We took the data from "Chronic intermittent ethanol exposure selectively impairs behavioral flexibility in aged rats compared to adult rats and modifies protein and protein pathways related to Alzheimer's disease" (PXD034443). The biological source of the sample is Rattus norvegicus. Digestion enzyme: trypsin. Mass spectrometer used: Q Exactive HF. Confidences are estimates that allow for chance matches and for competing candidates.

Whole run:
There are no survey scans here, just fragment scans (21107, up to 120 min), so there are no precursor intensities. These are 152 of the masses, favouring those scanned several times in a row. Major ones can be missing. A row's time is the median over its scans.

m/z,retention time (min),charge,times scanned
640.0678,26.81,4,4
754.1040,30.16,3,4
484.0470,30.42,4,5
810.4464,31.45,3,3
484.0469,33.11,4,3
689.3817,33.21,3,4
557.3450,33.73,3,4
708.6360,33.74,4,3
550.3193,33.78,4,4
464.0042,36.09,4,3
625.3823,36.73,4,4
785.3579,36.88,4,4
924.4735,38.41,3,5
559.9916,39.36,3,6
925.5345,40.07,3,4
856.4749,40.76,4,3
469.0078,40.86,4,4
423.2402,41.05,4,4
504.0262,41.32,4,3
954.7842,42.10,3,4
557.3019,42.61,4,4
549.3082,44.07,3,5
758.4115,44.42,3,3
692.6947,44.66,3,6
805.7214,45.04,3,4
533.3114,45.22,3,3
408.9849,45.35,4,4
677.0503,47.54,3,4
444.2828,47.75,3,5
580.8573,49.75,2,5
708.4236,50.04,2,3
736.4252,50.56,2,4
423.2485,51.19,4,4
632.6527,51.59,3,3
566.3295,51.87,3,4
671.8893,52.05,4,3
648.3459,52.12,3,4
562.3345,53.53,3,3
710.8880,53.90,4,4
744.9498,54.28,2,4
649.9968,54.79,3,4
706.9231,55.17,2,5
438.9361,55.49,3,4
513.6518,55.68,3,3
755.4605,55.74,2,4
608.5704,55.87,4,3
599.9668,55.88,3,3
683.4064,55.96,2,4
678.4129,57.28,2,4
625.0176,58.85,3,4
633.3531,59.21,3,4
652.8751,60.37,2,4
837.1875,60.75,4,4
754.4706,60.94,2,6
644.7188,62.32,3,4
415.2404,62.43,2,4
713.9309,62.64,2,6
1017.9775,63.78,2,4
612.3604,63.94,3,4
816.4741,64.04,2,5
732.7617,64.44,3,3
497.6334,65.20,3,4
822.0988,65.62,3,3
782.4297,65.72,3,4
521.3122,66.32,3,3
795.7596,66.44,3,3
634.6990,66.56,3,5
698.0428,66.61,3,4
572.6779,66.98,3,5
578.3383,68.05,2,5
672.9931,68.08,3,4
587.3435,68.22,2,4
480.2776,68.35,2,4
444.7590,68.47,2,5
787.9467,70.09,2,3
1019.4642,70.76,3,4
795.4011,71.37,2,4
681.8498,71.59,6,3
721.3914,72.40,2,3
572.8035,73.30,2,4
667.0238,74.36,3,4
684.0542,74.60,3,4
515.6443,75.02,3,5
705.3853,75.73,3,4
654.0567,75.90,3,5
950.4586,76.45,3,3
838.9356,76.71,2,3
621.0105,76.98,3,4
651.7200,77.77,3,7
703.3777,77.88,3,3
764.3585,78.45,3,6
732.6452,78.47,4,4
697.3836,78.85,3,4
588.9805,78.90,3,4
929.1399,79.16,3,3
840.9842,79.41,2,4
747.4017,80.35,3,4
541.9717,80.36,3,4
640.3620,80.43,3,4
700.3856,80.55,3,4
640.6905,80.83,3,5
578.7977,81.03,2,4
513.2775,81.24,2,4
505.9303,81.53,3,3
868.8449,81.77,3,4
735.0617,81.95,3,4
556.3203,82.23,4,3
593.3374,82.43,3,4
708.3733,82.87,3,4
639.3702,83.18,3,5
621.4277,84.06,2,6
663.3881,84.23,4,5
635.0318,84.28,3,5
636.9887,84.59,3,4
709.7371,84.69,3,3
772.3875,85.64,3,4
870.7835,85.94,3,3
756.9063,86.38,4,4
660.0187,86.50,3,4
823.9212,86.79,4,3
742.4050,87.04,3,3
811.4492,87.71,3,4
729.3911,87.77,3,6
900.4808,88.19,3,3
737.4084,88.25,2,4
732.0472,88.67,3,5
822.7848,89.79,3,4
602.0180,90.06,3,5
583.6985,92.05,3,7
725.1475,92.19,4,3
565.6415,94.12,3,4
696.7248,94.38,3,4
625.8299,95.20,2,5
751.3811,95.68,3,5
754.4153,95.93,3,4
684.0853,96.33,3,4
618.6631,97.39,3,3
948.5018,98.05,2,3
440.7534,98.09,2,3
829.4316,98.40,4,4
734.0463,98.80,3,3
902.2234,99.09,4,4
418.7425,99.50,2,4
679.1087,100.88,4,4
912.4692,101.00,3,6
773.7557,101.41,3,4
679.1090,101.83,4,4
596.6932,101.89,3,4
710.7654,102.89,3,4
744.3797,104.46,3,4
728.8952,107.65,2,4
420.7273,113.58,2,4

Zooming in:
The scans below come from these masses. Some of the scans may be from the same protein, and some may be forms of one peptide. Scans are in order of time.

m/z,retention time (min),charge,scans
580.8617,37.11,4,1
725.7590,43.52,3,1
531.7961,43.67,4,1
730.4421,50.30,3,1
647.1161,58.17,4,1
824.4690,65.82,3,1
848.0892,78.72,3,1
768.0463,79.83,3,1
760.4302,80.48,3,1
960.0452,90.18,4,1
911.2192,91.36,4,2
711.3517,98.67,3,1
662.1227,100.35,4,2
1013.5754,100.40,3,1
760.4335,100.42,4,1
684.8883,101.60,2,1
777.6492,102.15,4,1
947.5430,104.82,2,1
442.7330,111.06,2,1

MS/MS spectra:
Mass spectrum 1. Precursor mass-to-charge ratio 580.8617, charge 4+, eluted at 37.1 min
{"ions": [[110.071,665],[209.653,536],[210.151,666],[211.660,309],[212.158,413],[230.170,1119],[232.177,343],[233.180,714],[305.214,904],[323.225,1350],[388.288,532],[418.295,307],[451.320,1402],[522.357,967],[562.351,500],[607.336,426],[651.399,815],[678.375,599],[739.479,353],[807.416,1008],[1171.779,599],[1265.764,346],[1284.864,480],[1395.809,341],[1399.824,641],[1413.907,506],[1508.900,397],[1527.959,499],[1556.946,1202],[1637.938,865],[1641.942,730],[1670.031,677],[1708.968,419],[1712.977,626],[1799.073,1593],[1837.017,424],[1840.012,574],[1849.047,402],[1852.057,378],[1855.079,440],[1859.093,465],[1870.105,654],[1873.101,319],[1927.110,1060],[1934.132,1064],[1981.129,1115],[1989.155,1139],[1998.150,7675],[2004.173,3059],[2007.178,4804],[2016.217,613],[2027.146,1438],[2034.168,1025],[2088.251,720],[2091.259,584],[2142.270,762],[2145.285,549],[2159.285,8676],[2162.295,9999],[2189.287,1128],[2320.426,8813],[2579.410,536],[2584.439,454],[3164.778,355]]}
Fragment matches: 305.214 -> tag ion | 451.320 -> y1+ | 522.357 -> y2+ | 651.399 -> y3+ | 1556.946 -> b5+ | 1670.031 -> b6+ | 1799.073 -> b7+ | 1870.105 -> b8+ | 2320.426 -> parent+
Peptide: [TMTpro]-K[TMTpro]K[TMTpro]EEELEAK[TMTpro]
Conf.: 90%
Not ruled out: none

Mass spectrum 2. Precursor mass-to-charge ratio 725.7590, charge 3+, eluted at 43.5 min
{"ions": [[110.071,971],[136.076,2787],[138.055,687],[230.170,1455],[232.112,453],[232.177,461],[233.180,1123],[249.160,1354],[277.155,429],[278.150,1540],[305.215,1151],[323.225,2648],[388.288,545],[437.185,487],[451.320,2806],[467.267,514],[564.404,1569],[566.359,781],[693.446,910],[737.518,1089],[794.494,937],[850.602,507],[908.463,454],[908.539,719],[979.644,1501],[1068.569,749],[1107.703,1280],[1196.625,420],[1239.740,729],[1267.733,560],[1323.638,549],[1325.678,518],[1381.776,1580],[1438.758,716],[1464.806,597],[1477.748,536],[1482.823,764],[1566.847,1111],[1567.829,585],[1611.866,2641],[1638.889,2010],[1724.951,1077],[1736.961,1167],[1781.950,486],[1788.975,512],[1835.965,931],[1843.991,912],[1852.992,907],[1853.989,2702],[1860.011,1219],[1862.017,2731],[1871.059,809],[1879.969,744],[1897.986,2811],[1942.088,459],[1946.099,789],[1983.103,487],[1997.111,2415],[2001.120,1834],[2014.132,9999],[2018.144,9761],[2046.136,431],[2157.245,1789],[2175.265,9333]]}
Fragment matches: 305.215 -> tag ion | 451.320 -> y1+ | 564.404 -> y2+ | 693.446 -> y3+ | 737.518 -> b1+ | 794.494 -> y4+ | 850.602 -> b2+ | 908.539 -> y5+ | 979.644 -> b3+ | 1068.569 -> y6+ | 1107.703 -> b4+ | 1196.625 -> y7+ | 1239.740 -> a5+ | 1267.733 -> b5+ | 1325.678 -> y8+ | 1381.776 -> b6+ | 1438.758 -> y9+ | 1464.806 -> b7-H2O+ | 1482.823 -> b7+ | 1611.866 -> b8+ | 1724.951 -> b9+ | 2175.265 -> parent+
Peptide: [TMTpro]-K[TMTpro]LEQC[Carbamidomethyl]NTELK[TMTpro]
Conf.: 99%
Not ruled out: none

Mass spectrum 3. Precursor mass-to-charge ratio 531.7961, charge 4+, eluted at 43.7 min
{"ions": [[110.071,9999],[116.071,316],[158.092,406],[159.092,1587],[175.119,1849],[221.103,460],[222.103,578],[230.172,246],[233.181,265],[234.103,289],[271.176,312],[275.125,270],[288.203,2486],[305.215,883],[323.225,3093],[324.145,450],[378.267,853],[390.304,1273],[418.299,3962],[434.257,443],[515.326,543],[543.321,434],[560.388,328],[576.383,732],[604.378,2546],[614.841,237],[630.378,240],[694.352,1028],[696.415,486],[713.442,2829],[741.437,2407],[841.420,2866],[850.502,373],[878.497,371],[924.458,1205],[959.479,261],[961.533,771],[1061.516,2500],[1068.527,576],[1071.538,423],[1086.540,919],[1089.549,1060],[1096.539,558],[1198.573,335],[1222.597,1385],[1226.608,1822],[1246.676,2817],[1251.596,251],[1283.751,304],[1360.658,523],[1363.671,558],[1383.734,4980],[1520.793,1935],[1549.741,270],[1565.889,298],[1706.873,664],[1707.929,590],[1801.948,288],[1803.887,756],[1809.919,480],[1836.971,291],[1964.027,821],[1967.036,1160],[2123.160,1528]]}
Fragment matches: none
Peptide: not identified

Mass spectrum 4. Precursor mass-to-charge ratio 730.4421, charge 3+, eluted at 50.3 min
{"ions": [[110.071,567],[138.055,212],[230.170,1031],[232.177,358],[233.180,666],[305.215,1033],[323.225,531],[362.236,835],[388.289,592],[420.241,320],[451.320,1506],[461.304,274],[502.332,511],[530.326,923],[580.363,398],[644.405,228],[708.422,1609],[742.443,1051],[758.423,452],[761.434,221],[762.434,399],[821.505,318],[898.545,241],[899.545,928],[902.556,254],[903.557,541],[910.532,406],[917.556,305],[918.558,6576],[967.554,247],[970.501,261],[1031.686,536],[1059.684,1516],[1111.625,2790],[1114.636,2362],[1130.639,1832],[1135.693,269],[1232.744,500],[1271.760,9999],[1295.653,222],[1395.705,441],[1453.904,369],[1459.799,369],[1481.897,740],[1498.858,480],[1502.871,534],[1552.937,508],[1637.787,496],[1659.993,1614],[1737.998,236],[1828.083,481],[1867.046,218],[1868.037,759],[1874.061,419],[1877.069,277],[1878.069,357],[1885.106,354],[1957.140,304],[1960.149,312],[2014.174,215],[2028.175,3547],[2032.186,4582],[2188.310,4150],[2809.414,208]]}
Fragment matches: 305.215 -> tag ion | 362.236 -> b1+ | 451.320 -> y1+ | 502.332 -> a3+ | 530.326 -> b3+ | 580.363 -> y2+ | 708.422 -> y4+ | 742.443 -> int. PK[TMTpro]PD | 821.505 -> y5+ | 910.532 -> int. PAPK[TMTpro]PD | 918.558 -> y6+ | 1031.686 -> a5+ | 1059.684 -> b5+ | 1130.639 -> y8+ | 1271.760 -> b7+ | 1453.904 -> a9+ | 1481.897 -> b9+ | 1552.937 -> b10+ | 1659.993 -> y10+ | 1828.083 -> y12+
Peptide: [TMTpro]-GPAPK[TMTpro]PDPLAGEK[TMTpro]
Conf.: 99%
Not ruled out: none

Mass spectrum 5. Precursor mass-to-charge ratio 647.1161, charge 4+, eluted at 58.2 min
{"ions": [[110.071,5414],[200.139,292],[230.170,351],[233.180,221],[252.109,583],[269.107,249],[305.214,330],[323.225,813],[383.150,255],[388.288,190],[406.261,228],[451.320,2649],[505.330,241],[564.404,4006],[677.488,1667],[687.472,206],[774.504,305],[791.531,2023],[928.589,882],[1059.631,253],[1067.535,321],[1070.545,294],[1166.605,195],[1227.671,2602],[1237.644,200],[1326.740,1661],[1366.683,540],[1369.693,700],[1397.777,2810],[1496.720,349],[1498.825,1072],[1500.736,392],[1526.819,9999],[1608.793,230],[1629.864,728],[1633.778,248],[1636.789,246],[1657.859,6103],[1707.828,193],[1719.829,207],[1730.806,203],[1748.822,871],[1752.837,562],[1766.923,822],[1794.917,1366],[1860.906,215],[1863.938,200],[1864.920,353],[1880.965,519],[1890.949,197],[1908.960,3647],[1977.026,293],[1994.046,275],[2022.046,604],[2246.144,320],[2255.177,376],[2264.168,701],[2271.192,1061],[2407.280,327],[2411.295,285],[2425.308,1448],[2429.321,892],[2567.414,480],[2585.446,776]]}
Fragment matches: none
Peptide: no reliable match

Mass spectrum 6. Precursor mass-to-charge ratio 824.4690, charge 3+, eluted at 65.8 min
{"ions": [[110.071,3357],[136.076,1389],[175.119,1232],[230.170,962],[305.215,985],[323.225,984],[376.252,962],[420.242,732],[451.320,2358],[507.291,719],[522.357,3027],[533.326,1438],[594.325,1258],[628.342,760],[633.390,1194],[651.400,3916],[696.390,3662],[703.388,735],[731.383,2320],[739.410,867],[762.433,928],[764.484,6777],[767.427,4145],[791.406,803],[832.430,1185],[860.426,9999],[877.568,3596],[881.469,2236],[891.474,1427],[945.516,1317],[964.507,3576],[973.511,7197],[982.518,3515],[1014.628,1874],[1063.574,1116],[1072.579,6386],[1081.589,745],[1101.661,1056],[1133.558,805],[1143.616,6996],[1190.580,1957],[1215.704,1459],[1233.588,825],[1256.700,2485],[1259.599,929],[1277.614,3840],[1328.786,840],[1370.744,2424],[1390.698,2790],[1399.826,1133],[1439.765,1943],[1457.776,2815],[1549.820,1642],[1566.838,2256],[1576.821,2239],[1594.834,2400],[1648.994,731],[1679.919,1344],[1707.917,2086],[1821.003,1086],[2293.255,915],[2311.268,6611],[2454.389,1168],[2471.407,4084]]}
Fragment matches: 110.071 -> imm H | 305.215 -> tag ion | 376.252 -> b1+ | 451.320 -> y1+ | 507.291 -> b2+ | 522.357 -> y2+ | 594.325 -> b3+ | 633.390 -> y3-H2O+ | 651.400 -> y3+ | 703.388 -> a4+ | 731.383 -> b4+ | 764.484 -> y4+ | 832.430 -> a5+ | 860.426 -> b5+ | 877.568 -> y5+ | 945.516 -> a6+ | 973.511 -> b6+ | 1014.628 -> y6+ | 1072.579 -> b7+ | 1101.661 -> y7+ | 1143.616 -> b8+ | 1215.704 -> y8+ | 1256.700 -> b9+ | 1328.786 -> y9+ | 1370.744 -> b10+ | 1399.826 -> y10+ | 1439.765 -> b11-H2O+ | 1457.776 -> b11+ | 1566.838 -> a12+ | 1576.821 -> b12-H2O+ | 1594.834 -> b12+ | 1679.919 -> a13+ | 1707.917 -> b13+ | 1821.003 -> b14+ | 2471.407 -> parent+
Peptide: [TMTpro]-AMSHEIVALNSHLLEAK[TMTpro]
Conf.: 99%
Not ruled out: none

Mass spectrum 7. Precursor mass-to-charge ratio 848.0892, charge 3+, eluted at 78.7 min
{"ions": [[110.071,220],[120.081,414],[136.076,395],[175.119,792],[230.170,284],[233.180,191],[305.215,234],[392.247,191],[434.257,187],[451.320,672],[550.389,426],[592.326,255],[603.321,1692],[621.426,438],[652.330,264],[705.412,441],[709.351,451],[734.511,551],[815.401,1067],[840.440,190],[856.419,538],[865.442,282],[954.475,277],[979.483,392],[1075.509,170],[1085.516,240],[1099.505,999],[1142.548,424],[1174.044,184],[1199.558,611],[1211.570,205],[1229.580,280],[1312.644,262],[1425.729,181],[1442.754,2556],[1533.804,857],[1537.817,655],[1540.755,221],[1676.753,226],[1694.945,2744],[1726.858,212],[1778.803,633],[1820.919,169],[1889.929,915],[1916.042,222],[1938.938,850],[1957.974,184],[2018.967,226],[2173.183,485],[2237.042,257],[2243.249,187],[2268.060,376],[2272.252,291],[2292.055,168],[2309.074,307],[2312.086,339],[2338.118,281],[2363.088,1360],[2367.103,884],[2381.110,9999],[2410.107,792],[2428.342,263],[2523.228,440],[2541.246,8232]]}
Fragment matches: none
Peptide: unknown

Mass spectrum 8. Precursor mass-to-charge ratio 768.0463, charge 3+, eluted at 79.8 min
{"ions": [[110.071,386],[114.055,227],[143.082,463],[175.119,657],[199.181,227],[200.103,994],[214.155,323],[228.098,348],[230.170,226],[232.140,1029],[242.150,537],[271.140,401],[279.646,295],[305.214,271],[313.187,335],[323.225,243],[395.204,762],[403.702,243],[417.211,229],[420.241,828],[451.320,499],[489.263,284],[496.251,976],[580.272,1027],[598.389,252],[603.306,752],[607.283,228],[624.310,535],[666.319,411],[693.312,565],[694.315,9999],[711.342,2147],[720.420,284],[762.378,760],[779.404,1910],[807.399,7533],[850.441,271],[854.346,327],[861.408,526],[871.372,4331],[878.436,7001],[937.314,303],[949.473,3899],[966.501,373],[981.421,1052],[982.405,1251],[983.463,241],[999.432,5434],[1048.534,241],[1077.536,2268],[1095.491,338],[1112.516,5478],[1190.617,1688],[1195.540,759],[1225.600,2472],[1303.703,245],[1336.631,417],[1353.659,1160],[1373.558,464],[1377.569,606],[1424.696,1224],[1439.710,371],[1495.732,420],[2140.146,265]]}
Fragment matches: 143.082 -> int. AA | 175.119 -> y1+ | 200.103 -> int. AQ | 214.155 -> int. QL-CO | 232.140 -> y2+ | 242.150 -> int. QL | 271.140 -> int. AAQ | 305.214 -> tag ion | 313.187 -> int. AQL | 395.204 -> y3+ | 420.241 -> b1+ | 496.251 -> y4+ | 580.272 -> b2+ | 607.283 -> y5-NH3+ | 624.310 -> y5+ | 666.319 -> a3+ | 694.315 -> b3+ | 711.342 -> y6+ | 762.378 -> parent-NH3+++ | 779.404 -> a4+ | 807.399 -> b4+ | 850.441 -> a5+ | 854.346 -> y7-NH3+ | 861.408 -> b5-NH3+ | 871.372 -> y7+ | 878.436 -> b5+ | 949.473 -> b6+ | 981.421 -> y8-H2O+ | 982.405 -> y8-NH3+ | 999.432 -> y8+ | 1077.536 -> b7+ | 1095.491 -> y9-NH3+ | 1112.516 -> y9+ | 1190.617 -> b8+ | 1225.600 -> y10+ | 1303.703 -> b9+ | 1336.631 -> y11-NH3+ | 1353.659 -> y11+ | 1424.696 -> y12+ | 1495.732 -> y13+
Peptide: [TMTpro]-DC[Carbamidomethyl]NLAAQLLQC[Carbamidomethyl]SQTYGR
Conf.: 99%
Not ruled out: none

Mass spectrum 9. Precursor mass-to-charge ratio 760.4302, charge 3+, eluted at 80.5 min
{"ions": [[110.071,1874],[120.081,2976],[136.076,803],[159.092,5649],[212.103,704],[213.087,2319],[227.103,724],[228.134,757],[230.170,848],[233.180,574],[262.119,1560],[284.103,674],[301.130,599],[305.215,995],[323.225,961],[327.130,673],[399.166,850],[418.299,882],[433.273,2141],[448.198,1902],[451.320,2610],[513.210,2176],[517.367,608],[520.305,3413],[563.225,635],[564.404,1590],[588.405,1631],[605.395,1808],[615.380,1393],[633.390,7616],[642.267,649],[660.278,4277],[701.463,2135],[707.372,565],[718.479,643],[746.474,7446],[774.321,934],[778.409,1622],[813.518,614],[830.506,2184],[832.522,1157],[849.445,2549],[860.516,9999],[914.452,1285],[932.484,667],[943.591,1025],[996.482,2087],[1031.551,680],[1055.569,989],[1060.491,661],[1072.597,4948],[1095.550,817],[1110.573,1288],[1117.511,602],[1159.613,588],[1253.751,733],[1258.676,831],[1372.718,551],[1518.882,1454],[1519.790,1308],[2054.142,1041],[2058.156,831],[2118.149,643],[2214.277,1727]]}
Fragment matches: 110.071 -> imm H | 305.215 -> tag ion | 418.299 -> b1+ | 451.320 -> y1+ | 564.404 -> y2+ | 701.463 -> y3+ | 707.372 -> b3+ | 778.409 -> b4+ | 830.506 -> y4+ | 849.445 -> b5+ | 932.484 -> b6-CH4SO+ | 943.591 -> y5+ | 996.482 -> b6+ | 1031.551 -> b7-CH4SO+ | 1095.550 -> b7+ | 1159.613 -> b8-CH4SO+
Peptide: [TMTpro]-LC[Carbamidomethyl]EAAM[Oxidation]VQILEHLK[TMTpro]
Conf.: 99%
Not ruled out: none

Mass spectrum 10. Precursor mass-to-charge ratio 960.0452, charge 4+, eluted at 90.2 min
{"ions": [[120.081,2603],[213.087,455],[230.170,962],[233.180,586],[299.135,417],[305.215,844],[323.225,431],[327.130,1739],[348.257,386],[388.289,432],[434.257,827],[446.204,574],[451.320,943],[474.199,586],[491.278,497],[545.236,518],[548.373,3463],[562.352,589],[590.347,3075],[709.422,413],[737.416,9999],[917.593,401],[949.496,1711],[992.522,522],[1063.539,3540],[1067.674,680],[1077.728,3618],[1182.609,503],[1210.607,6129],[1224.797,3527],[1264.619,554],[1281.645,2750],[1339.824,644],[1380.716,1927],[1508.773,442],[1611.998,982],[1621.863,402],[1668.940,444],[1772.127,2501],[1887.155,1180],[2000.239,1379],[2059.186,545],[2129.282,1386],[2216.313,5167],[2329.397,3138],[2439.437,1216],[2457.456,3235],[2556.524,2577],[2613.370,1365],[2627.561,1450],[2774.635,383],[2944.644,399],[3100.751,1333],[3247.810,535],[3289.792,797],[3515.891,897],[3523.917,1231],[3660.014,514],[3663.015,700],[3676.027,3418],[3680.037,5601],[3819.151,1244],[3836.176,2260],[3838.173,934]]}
Fragment matches: 120.081 -> imm F | 213.087 -> int. PD | 305.215 -> tag ion | 327.130 -> int. PDN | 434.257 -> b1+ | 451.320 -> y1+ | 474.199 -> int. FPDN | 491.278 -> b2+ | 545.236 -> int. PDNFA | 548.373 -> y2+ | 562.352 -> a3+ | 590.347 -> b3+ | 709.422 -> a4+ | 737.416 -> b4+ | 949.496 -> b6+ | 1063.539 -> b7+ | 1077.728 -> y4+ | 1182.609 -> a8+ | 1210.607 -> b8+ | 1224.797 -> y5+ | 1264.619 -> b9-NH3+ | 1281.645 -> b9+ | 1339.824 -> y6+ | 1380.716 -> b10+ | 1508.773 -> b11+ | 1621.863 -> b12+ | 1772.127 -> y7+ | 1887.155 -> y8+ | 2000.239 -> y9+ | 2129.282 -> y10+ | 2216.313 -> y11+ | 2329.397 -> y12+ | 2439.437 -> y13-H2O+ | 2457.456 -> y13+ | 2556.524 -> y14+ | 2613.370 -> b18+ | 2627.561 -> y15+ | 2774.635 -> y16+ | 3100.751 -> y19+ | 3247.810 -> y20+ | 3289.792 -> b21+
Peptide: [TMTpro]-EGVFPDNFAVQISELDK[TMTpro]DFPK[TMTpro]PK[TMTpro]
Conf.: 99%
Not ruled out: none

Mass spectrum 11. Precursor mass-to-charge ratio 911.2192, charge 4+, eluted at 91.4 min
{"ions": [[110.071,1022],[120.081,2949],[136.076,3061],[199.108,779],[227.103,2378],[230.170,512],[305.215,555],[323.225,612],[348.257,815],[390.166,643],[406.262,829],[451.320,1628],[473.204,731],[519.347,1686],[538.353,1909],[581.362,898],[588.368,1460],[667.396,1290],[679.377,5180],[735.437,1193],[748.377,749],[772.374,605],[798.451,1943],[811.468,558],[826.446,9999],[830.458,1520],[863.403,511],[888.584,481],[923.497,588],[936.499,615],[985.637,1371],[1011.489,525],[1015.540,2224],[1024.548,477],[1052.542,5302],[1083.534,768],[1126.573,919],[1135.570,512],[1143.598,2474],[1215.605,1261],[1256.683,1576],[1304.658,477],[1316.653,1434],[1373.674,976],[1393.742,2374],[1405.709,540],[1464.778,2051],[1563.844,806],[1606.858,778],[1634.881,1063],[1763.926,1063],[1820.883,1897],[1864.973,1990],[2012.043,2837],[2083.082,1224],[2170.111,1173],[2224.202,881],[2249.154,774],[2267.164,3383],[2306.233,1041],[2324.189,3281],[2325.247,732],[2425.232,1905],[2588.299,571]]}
Fragment matches: none
Peptide: no peptide assigned
Some peaks fit a peptide that may have been co-isolated: [TMTpro]-IYPEEM[Oxidation]IQTGISAIDGMNSIAR/3 at m/z 910.46, with 581.362 -> b2+ | 748.377 -> y7+ | 863.403 -> y8+ | 936.499 -> b5+ | 1083.534 -> b6+ | 1304.658 -> y13+ | 1405.709 -> y14+

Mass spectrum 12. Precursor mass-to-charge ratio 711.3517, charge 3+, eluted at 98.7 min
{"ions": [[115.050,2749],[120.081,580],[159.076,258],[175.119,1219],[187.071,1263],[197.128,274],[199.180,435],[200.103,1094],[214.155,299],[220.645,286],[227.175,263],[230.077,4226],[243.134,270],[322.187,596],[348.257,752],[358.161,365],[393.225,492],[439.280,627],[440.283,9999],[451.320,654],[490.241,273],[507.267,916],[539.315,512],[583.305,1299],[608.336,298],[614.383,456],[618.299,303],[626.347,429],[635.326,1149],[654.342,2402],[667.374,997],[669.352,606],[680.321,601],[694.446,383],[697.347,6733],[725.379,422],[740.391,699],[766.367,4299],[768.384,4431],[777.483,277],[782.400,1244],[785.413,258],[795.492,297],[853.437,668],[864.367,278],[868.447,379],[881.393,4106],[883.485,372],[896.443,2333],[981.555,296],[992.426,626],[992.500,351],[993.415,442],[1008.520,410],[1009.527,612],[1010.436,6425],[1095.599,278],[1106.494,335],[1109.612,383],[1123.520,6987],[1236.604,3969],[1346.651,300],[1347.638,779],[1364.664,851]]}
Fragment matches: none
Peptide: unassigned

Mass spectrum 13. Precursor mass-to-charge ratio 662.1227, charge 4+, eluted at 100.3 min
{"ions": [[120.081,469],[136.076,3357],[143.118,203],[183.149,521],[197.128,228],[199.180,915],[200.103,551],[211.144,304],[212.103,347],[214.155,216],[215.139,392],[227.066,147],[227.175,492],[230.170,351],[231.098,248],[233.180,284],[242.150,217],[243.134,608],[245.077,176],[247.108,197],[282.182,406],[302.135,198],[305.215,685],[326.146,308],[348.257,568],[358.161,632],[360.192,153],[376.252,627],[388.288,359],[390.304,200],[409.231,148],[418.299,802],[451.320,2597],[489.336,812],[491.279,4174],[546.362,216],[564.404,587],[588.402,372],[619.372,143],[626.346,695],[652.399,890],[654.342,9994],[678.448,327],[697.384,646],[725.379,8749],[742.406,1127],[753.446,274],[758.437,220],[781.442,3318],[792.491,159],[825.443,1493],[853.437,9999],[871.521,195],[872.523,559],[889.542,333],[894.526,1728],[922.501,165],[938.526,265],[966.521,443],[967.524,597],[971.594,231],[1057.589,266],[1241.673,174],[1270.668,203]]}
Fragment matches: 136.076 -> imm Y | 242.150 -> int. ALG | 302.135 -> int. TEA | 305.215 -> tag ion | 326.146 -> int. PNN | 390.304 -> a1+ | 418.299 -> b1+ | 451.320 -> y1+ | 489.336 -> b2+ | 564.404 -> y2+ | 652.399 -> b3+ | 678.448 -> y3+ | 753.446 -> a4+ | 781.442 -> b4+ | 792.491 -> y4+ | 872.523 -> y5-NH3+ | 889.542 -> y5+ | 894.526 -> b5+ | 1057.589 -> b6+
Peptide: [TMTpro]-LAYELYTEALGIDPNNIK[TMTpro]
Conf.: 99%
Not ruled out: none

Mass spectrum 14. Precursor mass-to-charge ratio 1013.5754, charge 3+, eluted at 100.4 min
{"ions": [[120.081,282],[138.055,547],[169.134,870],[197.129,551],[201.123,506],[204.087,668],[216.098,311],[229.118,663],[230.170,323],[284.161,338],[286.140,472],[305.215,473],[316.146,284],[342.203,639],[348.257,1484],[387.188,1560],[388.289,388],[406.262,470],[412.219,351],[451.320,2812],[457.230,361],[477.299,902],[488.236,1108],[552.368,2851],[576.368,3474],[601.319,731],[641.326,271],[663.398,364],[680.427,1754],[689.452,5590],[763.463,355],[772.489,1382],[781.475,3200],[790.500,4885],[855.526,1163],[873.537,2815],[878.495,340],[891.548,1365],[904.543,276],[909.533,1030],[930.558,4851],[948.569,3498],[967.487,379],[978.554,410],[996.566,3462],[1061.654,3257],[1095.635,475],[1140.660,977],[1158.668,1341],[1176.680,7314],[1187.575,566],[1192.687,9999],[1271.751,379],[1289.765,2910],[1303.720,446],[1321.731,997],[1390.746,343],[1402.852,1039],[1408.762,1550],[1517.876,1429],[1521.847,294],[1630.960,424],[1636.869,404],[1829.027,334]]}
Fragment matches: 169.134 -> int. PV-CO | 197.129 -> int. PV | 201.123 -> int. LS | 216.098 -> int. SQ | 229.118 -> int. LD | 284.161 -> int. PVS | 286.140 -> int. GLD | 305.215 -> tag ion | 342.203 -> int. LDL | 387.188 -> int. TGLD | 406.262 -> b1+ | 412.219 -> int. PVSQ | 451.320 -> y1+ | 457.230 -> int. DLLD | 477.299 -> b2+ | 552.368 -> y2+ | 576.368 -> b3+ | 641.326 -> int. PVSQTQ | 663.398 -> y3-NH3+ | 680.427 -> y3+ | 689.452 -> b4+ | 763.463 -> y4-H2O+ | 772.489 -> b5-H2O+ | 781.475 -> y4+ | 790.500 -> b5+ | 873.537 -> b6-H2O+ | 878.495 -> y22+++ | 891.548 -> b6+ | 909.533 -> y5+ | 930.558 -> b7-H2O+ | 948.569 -> b7+ | 978.554 -> y6-H2O+ | 996.566 -> y6+ | 1061.654 -> b8+ | 1095.635 -> y7+ | 1158.668 -> b9-H2O+ | 1176.680 -> b9+ | 1192.687 -> y8+ | 1271.751 -> b10-H2O+ | 1289.765 -> b10+ | 1303.720 -> y9-H2O+ | 1321.731 -> y9+ | 1390.746 -> y10-H2O+ | 1402.852 -> b11+ | 1408.762 -> y10+ | 1517.876 -> b12+ | 1521.847 -> y11+ | 1630.960 -> b13+ | 1636.869 -> y12+ | 1829.027 -> b15-H2O+
Peptide: [TMTpro]-TAVLTTGLDLLDLSEPVSQTQTK[TMTpro]
Conf.: 99%
Not ruled out: none

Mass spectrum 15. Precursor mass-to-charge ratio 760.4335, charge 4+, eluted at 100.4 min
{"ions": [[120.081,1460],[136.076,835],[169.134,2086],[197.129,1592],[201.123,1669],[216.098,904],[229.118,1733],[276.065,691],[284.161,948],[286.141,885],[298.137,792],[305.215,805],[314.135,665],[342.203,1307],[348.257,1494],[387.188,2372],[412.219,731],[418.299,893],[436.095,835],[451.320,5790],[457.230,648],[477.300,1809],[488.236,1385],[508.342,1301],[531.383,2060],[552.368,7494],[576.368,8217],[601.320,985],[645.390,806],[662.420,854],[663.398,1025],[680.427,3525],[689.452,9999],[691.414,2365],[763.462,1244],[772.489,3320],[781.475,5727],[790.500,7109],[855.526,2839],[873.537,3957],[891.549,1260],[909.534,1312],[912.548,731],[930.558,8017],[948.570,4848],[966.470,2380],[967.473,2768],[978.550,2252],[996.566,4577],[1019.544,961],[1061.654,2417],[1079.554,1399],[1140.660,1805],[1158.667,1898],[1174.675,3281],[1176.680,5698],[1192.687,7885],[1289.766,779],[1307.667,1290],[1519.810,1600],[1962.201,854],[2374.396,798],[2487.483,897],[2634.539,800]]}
Same neutral mass as scan 14, at another charge and at about the same time. Shared peaks include scan 14's b10+, y1+, y2+, y3+, y4+, y5+, y6+ and y8+.
Fragment matches: 169.134 -> int. PV-CO | 197.129 -> int. PV | 201.123 -> int. LS | 216.098 -> int. SQ | 229.118 -> int. LD | 284.161 -> int. PVS | 286.141 -> int. GLD | 305.215 -> tag ion | 314.135 -> int. SEP | 342.203 -> int. LDL | 387.188 -> int. TGLD | 412.219 -> int. PVSQ | 451.320 -> y1+ | 457.230 -> int. DLLD | 477.300 -> b2+ | 552.368 -> y2+ | 576.368 -> b3+ | 662.420 -> y3-H2O+ | 663.398 -> y3-NH3+ | 680.427 -> y3+ | 689.452 -> b4+ | 763.462 -> y4-H2O+ | 772.489 -> b5-H2O+ | 781.475 -> y4+ | 790.500 -> b5+ | 873.537 -> b6-H2O+ | 891.549 -> b6+ | 909.534 -> y5+ | 930.558 -> b7-H2O+ | 948.570 -> b7+ | 978.550 -> y6-H2O+ | 996.566 -> y6+ | 1061.654 -> b8+ | 1158.667 -> b9-H2O+ | 1174.675 -> y8-H2O+ | 1176.680 -> b9+ | 1192.687 -> y8+ | 1289.766 -> b10+
Peptide: [TMTpro]-TAVLTTGLDLLDLSEPVSQTQTK[TMTpro]
Conf.: 99%
Not ruled out: none

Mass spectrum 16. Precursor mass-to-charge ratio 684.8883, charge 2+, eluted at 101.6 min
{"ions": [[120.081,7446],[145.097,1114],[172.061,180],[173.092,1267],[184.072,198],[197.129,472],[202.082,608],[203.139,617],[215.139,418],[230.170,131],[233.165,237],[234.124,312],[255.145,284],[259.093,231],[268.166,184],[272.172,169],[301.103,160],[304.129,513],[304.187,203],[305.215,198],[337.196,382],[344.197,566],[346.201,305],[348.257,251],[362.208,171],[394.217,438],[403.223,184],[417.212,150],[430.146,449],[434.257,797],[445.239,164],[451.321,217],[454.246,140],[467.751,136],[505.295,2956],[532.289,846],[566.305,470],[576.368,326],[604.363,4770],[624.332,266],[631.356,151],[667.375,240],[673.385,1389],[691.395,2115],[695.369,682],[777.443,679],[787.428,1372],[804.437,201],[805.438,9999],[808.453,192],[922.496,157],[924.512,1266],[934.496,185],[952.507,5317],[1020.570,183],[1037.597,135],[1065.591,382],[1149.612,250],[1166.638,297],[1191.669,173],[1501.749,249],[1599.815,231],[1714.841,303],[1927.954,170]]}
Fragment matches: 120.081 -> imm F | 145.097 -> int. TA-CO | 173.092 -> int. TA | 184.072 -> int. SN-H2O | 197.129 -> int. LT-H2O | 202.082 -> int. SN | 203.139 -> y2+ | 215.139 -> int. LT | 304.187 -> y3+ | 305.215 -> tag ion | 344.197 -> int. FLT-H2O | 362.208 -> int. FLT | 434.257 -> b1+ | 505.295 -> b2+ | 576.368 -> a3+ | 604.363 -> b3+ | 673.385 -> b4-H2O+ | 691.395 -> b4+ | 777.443 -> a5+ | 787.428 -> b5-H2O+ | 805.438 -> b5+ | 924.512 -> a6+ | 934.496 -> b6-H2O+ | 952.507 -> b6+ | 1037.597 -> a7+ | 1065.591 -> b7+ | 1149.612 -> b8-NH3+ | 1166.638 -> b8+
Peptide: [TMTpro]-EAVSNFLTAL
Conf.: 99%
Not ruled out: none

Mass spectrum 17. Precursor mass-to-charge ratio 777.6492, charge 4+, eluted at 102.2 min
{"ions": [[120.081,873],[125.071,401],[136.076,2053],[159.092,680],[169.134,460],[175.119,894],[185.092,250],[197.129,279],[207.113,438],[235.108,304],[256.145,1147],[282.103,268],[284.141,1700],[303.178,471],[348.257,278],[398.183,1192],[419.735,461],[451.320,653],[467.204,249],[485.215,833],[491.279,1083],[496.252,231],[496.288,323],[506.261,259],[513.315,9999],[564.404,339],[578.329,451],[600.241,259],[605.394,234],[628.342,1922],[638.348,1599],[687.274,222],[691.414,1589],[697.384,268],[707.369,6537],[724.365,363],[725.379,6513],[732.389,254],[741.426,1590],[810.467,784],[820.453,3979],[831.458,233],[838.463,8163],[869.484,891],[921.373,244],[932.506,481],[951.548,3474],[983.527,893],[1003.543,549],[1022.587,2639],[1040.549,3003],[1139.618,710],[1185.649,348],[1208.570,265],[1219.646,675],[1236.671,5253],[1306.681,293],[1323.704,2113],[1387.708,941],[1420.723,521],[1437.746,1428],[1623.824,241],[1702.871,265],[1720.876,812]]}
Fragment matches: 120.081 -> imm F | 136.076 -> imm Y | 159.092 -> imm W | 169.134 -> int. PV-CO | 175.119 -> y1+ | 185.092 -> int. SP | 197.129 -> int. PV | 207.113 -> int. FS-CO | 235.108 -> int. FS | 256.145 -> int. PW-CO | 284.141 -> int. PW | 303.178 -> y2+ | 398.183 -> int. PWN | 485.215 -> int. PWNS | 491.279 -> b2+ | 496.252 -> int. PVGNQ | 496.288 -> y4-NH3+ | 513.315 -> y4+ | 628.342 -> y5+ | 638.348 -> b3+ | 697.384 -> a4+ | 707.369 -> b4-H2O+ | 725.379 -> b4+ | 741.426 -> y6+ | 810.467 -> a5+ | 820.453 -> b5-H2O+ | 838.463 -> b5+ | 869.484 -> y7+ | 951.548 -> b6+ | 983.527 -> y8+ | 1022.587 -> b7+ | 1040.549 -> y9+ | 1139.618 -> y10+ | 1185.649 -> b8+ | 1219.646 -> y11-NH3+ | 1236.671 -> y11+ | 1306.681 -> y12-NH3+ | 1323.704 -> y12+ | 1387.708 -> b10+ | 1420.723 -> y13-NH3+ | 1437.746 -> y13+ | 1623.824 -> y14+ | 1702.871 -> y15-H2O+ | 1720.876 -> y15+
Peptide: [TMTpro]-DAFSLLAYSDPWNSPVGNQLDPIQR
Conf.: 99%
Not ruled out: none

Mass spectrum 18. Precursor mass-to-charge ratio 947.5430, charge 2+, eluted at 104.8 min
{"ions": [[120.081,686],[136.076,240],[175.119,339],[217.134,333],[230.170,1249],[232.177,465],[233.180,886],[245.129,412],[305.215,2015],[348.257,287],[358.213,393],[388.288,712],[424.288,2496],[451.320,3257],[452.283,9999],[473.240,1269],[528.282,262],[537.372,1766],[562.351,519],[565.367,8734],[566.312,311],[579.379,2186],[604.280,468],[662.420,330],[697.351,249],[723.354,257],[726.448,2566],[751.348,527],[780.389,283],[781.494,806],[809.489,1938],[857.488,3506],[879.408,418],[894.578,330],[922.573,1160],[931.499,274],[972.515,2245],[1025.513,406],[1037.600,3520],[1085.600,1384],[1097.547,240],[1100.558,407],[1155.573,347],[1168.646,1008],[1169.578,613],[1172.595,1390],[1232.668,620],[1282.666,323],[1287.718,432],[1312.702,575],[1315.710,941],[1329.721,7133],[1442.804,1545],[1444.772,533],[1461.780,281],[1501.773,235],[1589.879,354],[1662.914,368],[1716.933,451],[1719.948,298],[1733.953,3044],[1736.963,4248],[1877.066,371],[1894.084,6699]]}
Fragment matches: 120.081 -> imm F | 217.134 -> int. PF-CO | 245.129 -> int. PF | 305.215 -> tag ion | 358.213 -> int. LPF | 424.288 -> a1+ | 451.320 -> y1+ | 452.283 -> b1+ | 473.240 -> int. PFLD | 537.372 -> a2+ | 562.351 -> y2-NH3+ | 565.367 -> b2+ | 579.379 -> y2+ | 604.280 -> int. PFLDM | 662.420 -> b3+ | 726.448 -> y3+ | 751.348 -> int. PFLDMF | 781.494 -> a4+ | 809.489 -> b4+ | 857.488 -> y4+ | 894.578 -> a5+ | 922.573 -> b5+ | 972.515 -> y5+ | 1037.600 -> b6+ | 1085.600 -> y6+ | 1168.646 -> b7+ | 1232.668 -> y7+ | 1287.718 -> a8+ | 1312.702 -> y8-NH3+ | 1315.710 -> b8+ | 1329.721 -> y8+ | 1442.804 -> y9+ | 1894.084 -> parent+
Peptide: [TMTpro]-FLPFLDMFQK[TMTpro]
Conf.: 99%
Not ruled out: none

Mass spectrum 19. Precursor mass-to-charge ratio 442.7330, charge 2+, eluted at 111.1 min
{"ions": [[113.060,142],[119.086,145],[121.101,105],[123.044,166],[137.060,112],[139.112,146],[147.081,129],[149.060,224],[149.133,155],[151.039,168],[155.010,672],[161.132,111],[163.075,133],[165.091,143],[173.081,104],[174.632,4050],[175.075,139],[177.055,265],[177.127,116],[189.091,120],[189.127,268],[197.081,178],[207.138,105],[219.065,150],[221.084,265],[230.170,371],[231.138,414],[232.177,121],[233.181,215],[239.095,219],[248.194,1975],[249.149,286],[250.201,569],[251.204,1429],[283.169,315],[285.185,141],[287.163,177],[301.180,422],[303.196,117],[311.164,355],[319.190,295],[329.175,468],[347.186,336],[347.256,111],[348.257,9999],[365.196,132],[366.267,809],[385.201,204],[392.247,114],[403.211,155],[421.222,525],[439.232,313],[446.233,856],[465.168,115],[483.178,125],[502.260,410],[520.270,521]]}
Fragment matches: none
Peptide: no reliable match

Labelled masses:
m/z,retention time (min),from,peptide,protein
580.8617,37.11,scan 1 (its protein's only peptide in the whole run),[TMTpro]-K[TMTpro]K[TMTpro]EEELEAK[TMTpro],Fam107a (rests on one peptide)
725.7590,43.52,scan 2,[TMTpro]-K[TMTpro]LEQC[Carbamidomethyl]NTELK[TMTpro],Smc3
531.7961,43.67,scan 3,not assigned,-
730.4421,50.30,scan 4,[TMTpro]-GPAPK[TMTpro]PDPLAGEK[TMTpro],Cd2ap
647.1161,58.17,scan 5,not assigned,-
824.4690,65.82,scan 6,[TMTpro]-AMSHEIVALNSHLLEAK[TMTpro],Begain
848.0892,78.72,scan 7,not assigned,-
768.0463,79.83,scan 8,[TMTpro]-DC[Carbamidomethyl]NLAAQLLQC[Carbamidomethyl]SQTYGR,Begain
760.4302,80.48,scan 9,[TMTpro]-LC[Carbamidomethyl]EAAM[Oxidation]VQILEHLK[TMTpro],Vps35l
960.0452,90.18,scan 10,[TMTpro]-EGVFPDNFAVQISELDK[TMTpro]DFPK[TMTpro]PK[TMTpro],Cd2ap
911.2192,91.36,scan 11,not assigned,-
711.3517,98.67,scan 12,not assigned,-
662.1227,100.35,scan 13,[TMTpro]-LAYELYTEALGIDPNNIK[TMTpro],Dnajc7
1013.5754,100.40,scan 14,[TMTpro]-TAVLTTGLDLLDLSEPVSQTQTK[TMTpro],Pex5l
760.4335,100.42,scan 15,[TMTpro]-TAVLTTGLDLLDLSEPVSQTQTK[TMTpro],Pex5l
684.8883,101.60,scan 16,[TMTpro]-EAVSNFLTAL,Pex5l
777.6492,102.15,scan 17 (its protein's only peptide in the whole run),[TMTpro]-DAFSLLAYSDPWNSPVGNQLDPIQR,Ranbp9 (rests on one peptide)
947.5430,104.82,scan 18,[TMTpro]-FLPFLDMFQK[TMTpro],Vps35l
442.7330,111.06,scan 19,not assigned,-

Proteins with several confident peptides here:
- Scans 4 and 10: 2 peptides of CD2-associated protein (Cd2ap, F1LRS8). These scans cover residues 317-339 and 347-359 of its 637 residues.
- Scans 6 and 8: 2 peptides of Brain-enriched guanylate kinase-associated protein (Begain, O88881). These scans cover residues 110-126 and 142-158 of its 611 residues.
- Scans 9 and 18: 2 peptides of VPS35 endosomal protein-sorting factor-like (Vps35l, Q5XI83). These scans cover residues 569-578 and 836-849 of its 936 residues.
- Scans 14, 15 and 16: 2 peptides of PEX5-related protein (Pex5l, Q925N3). These scans cover residues 78-100 and 536-545 of its 602 residues.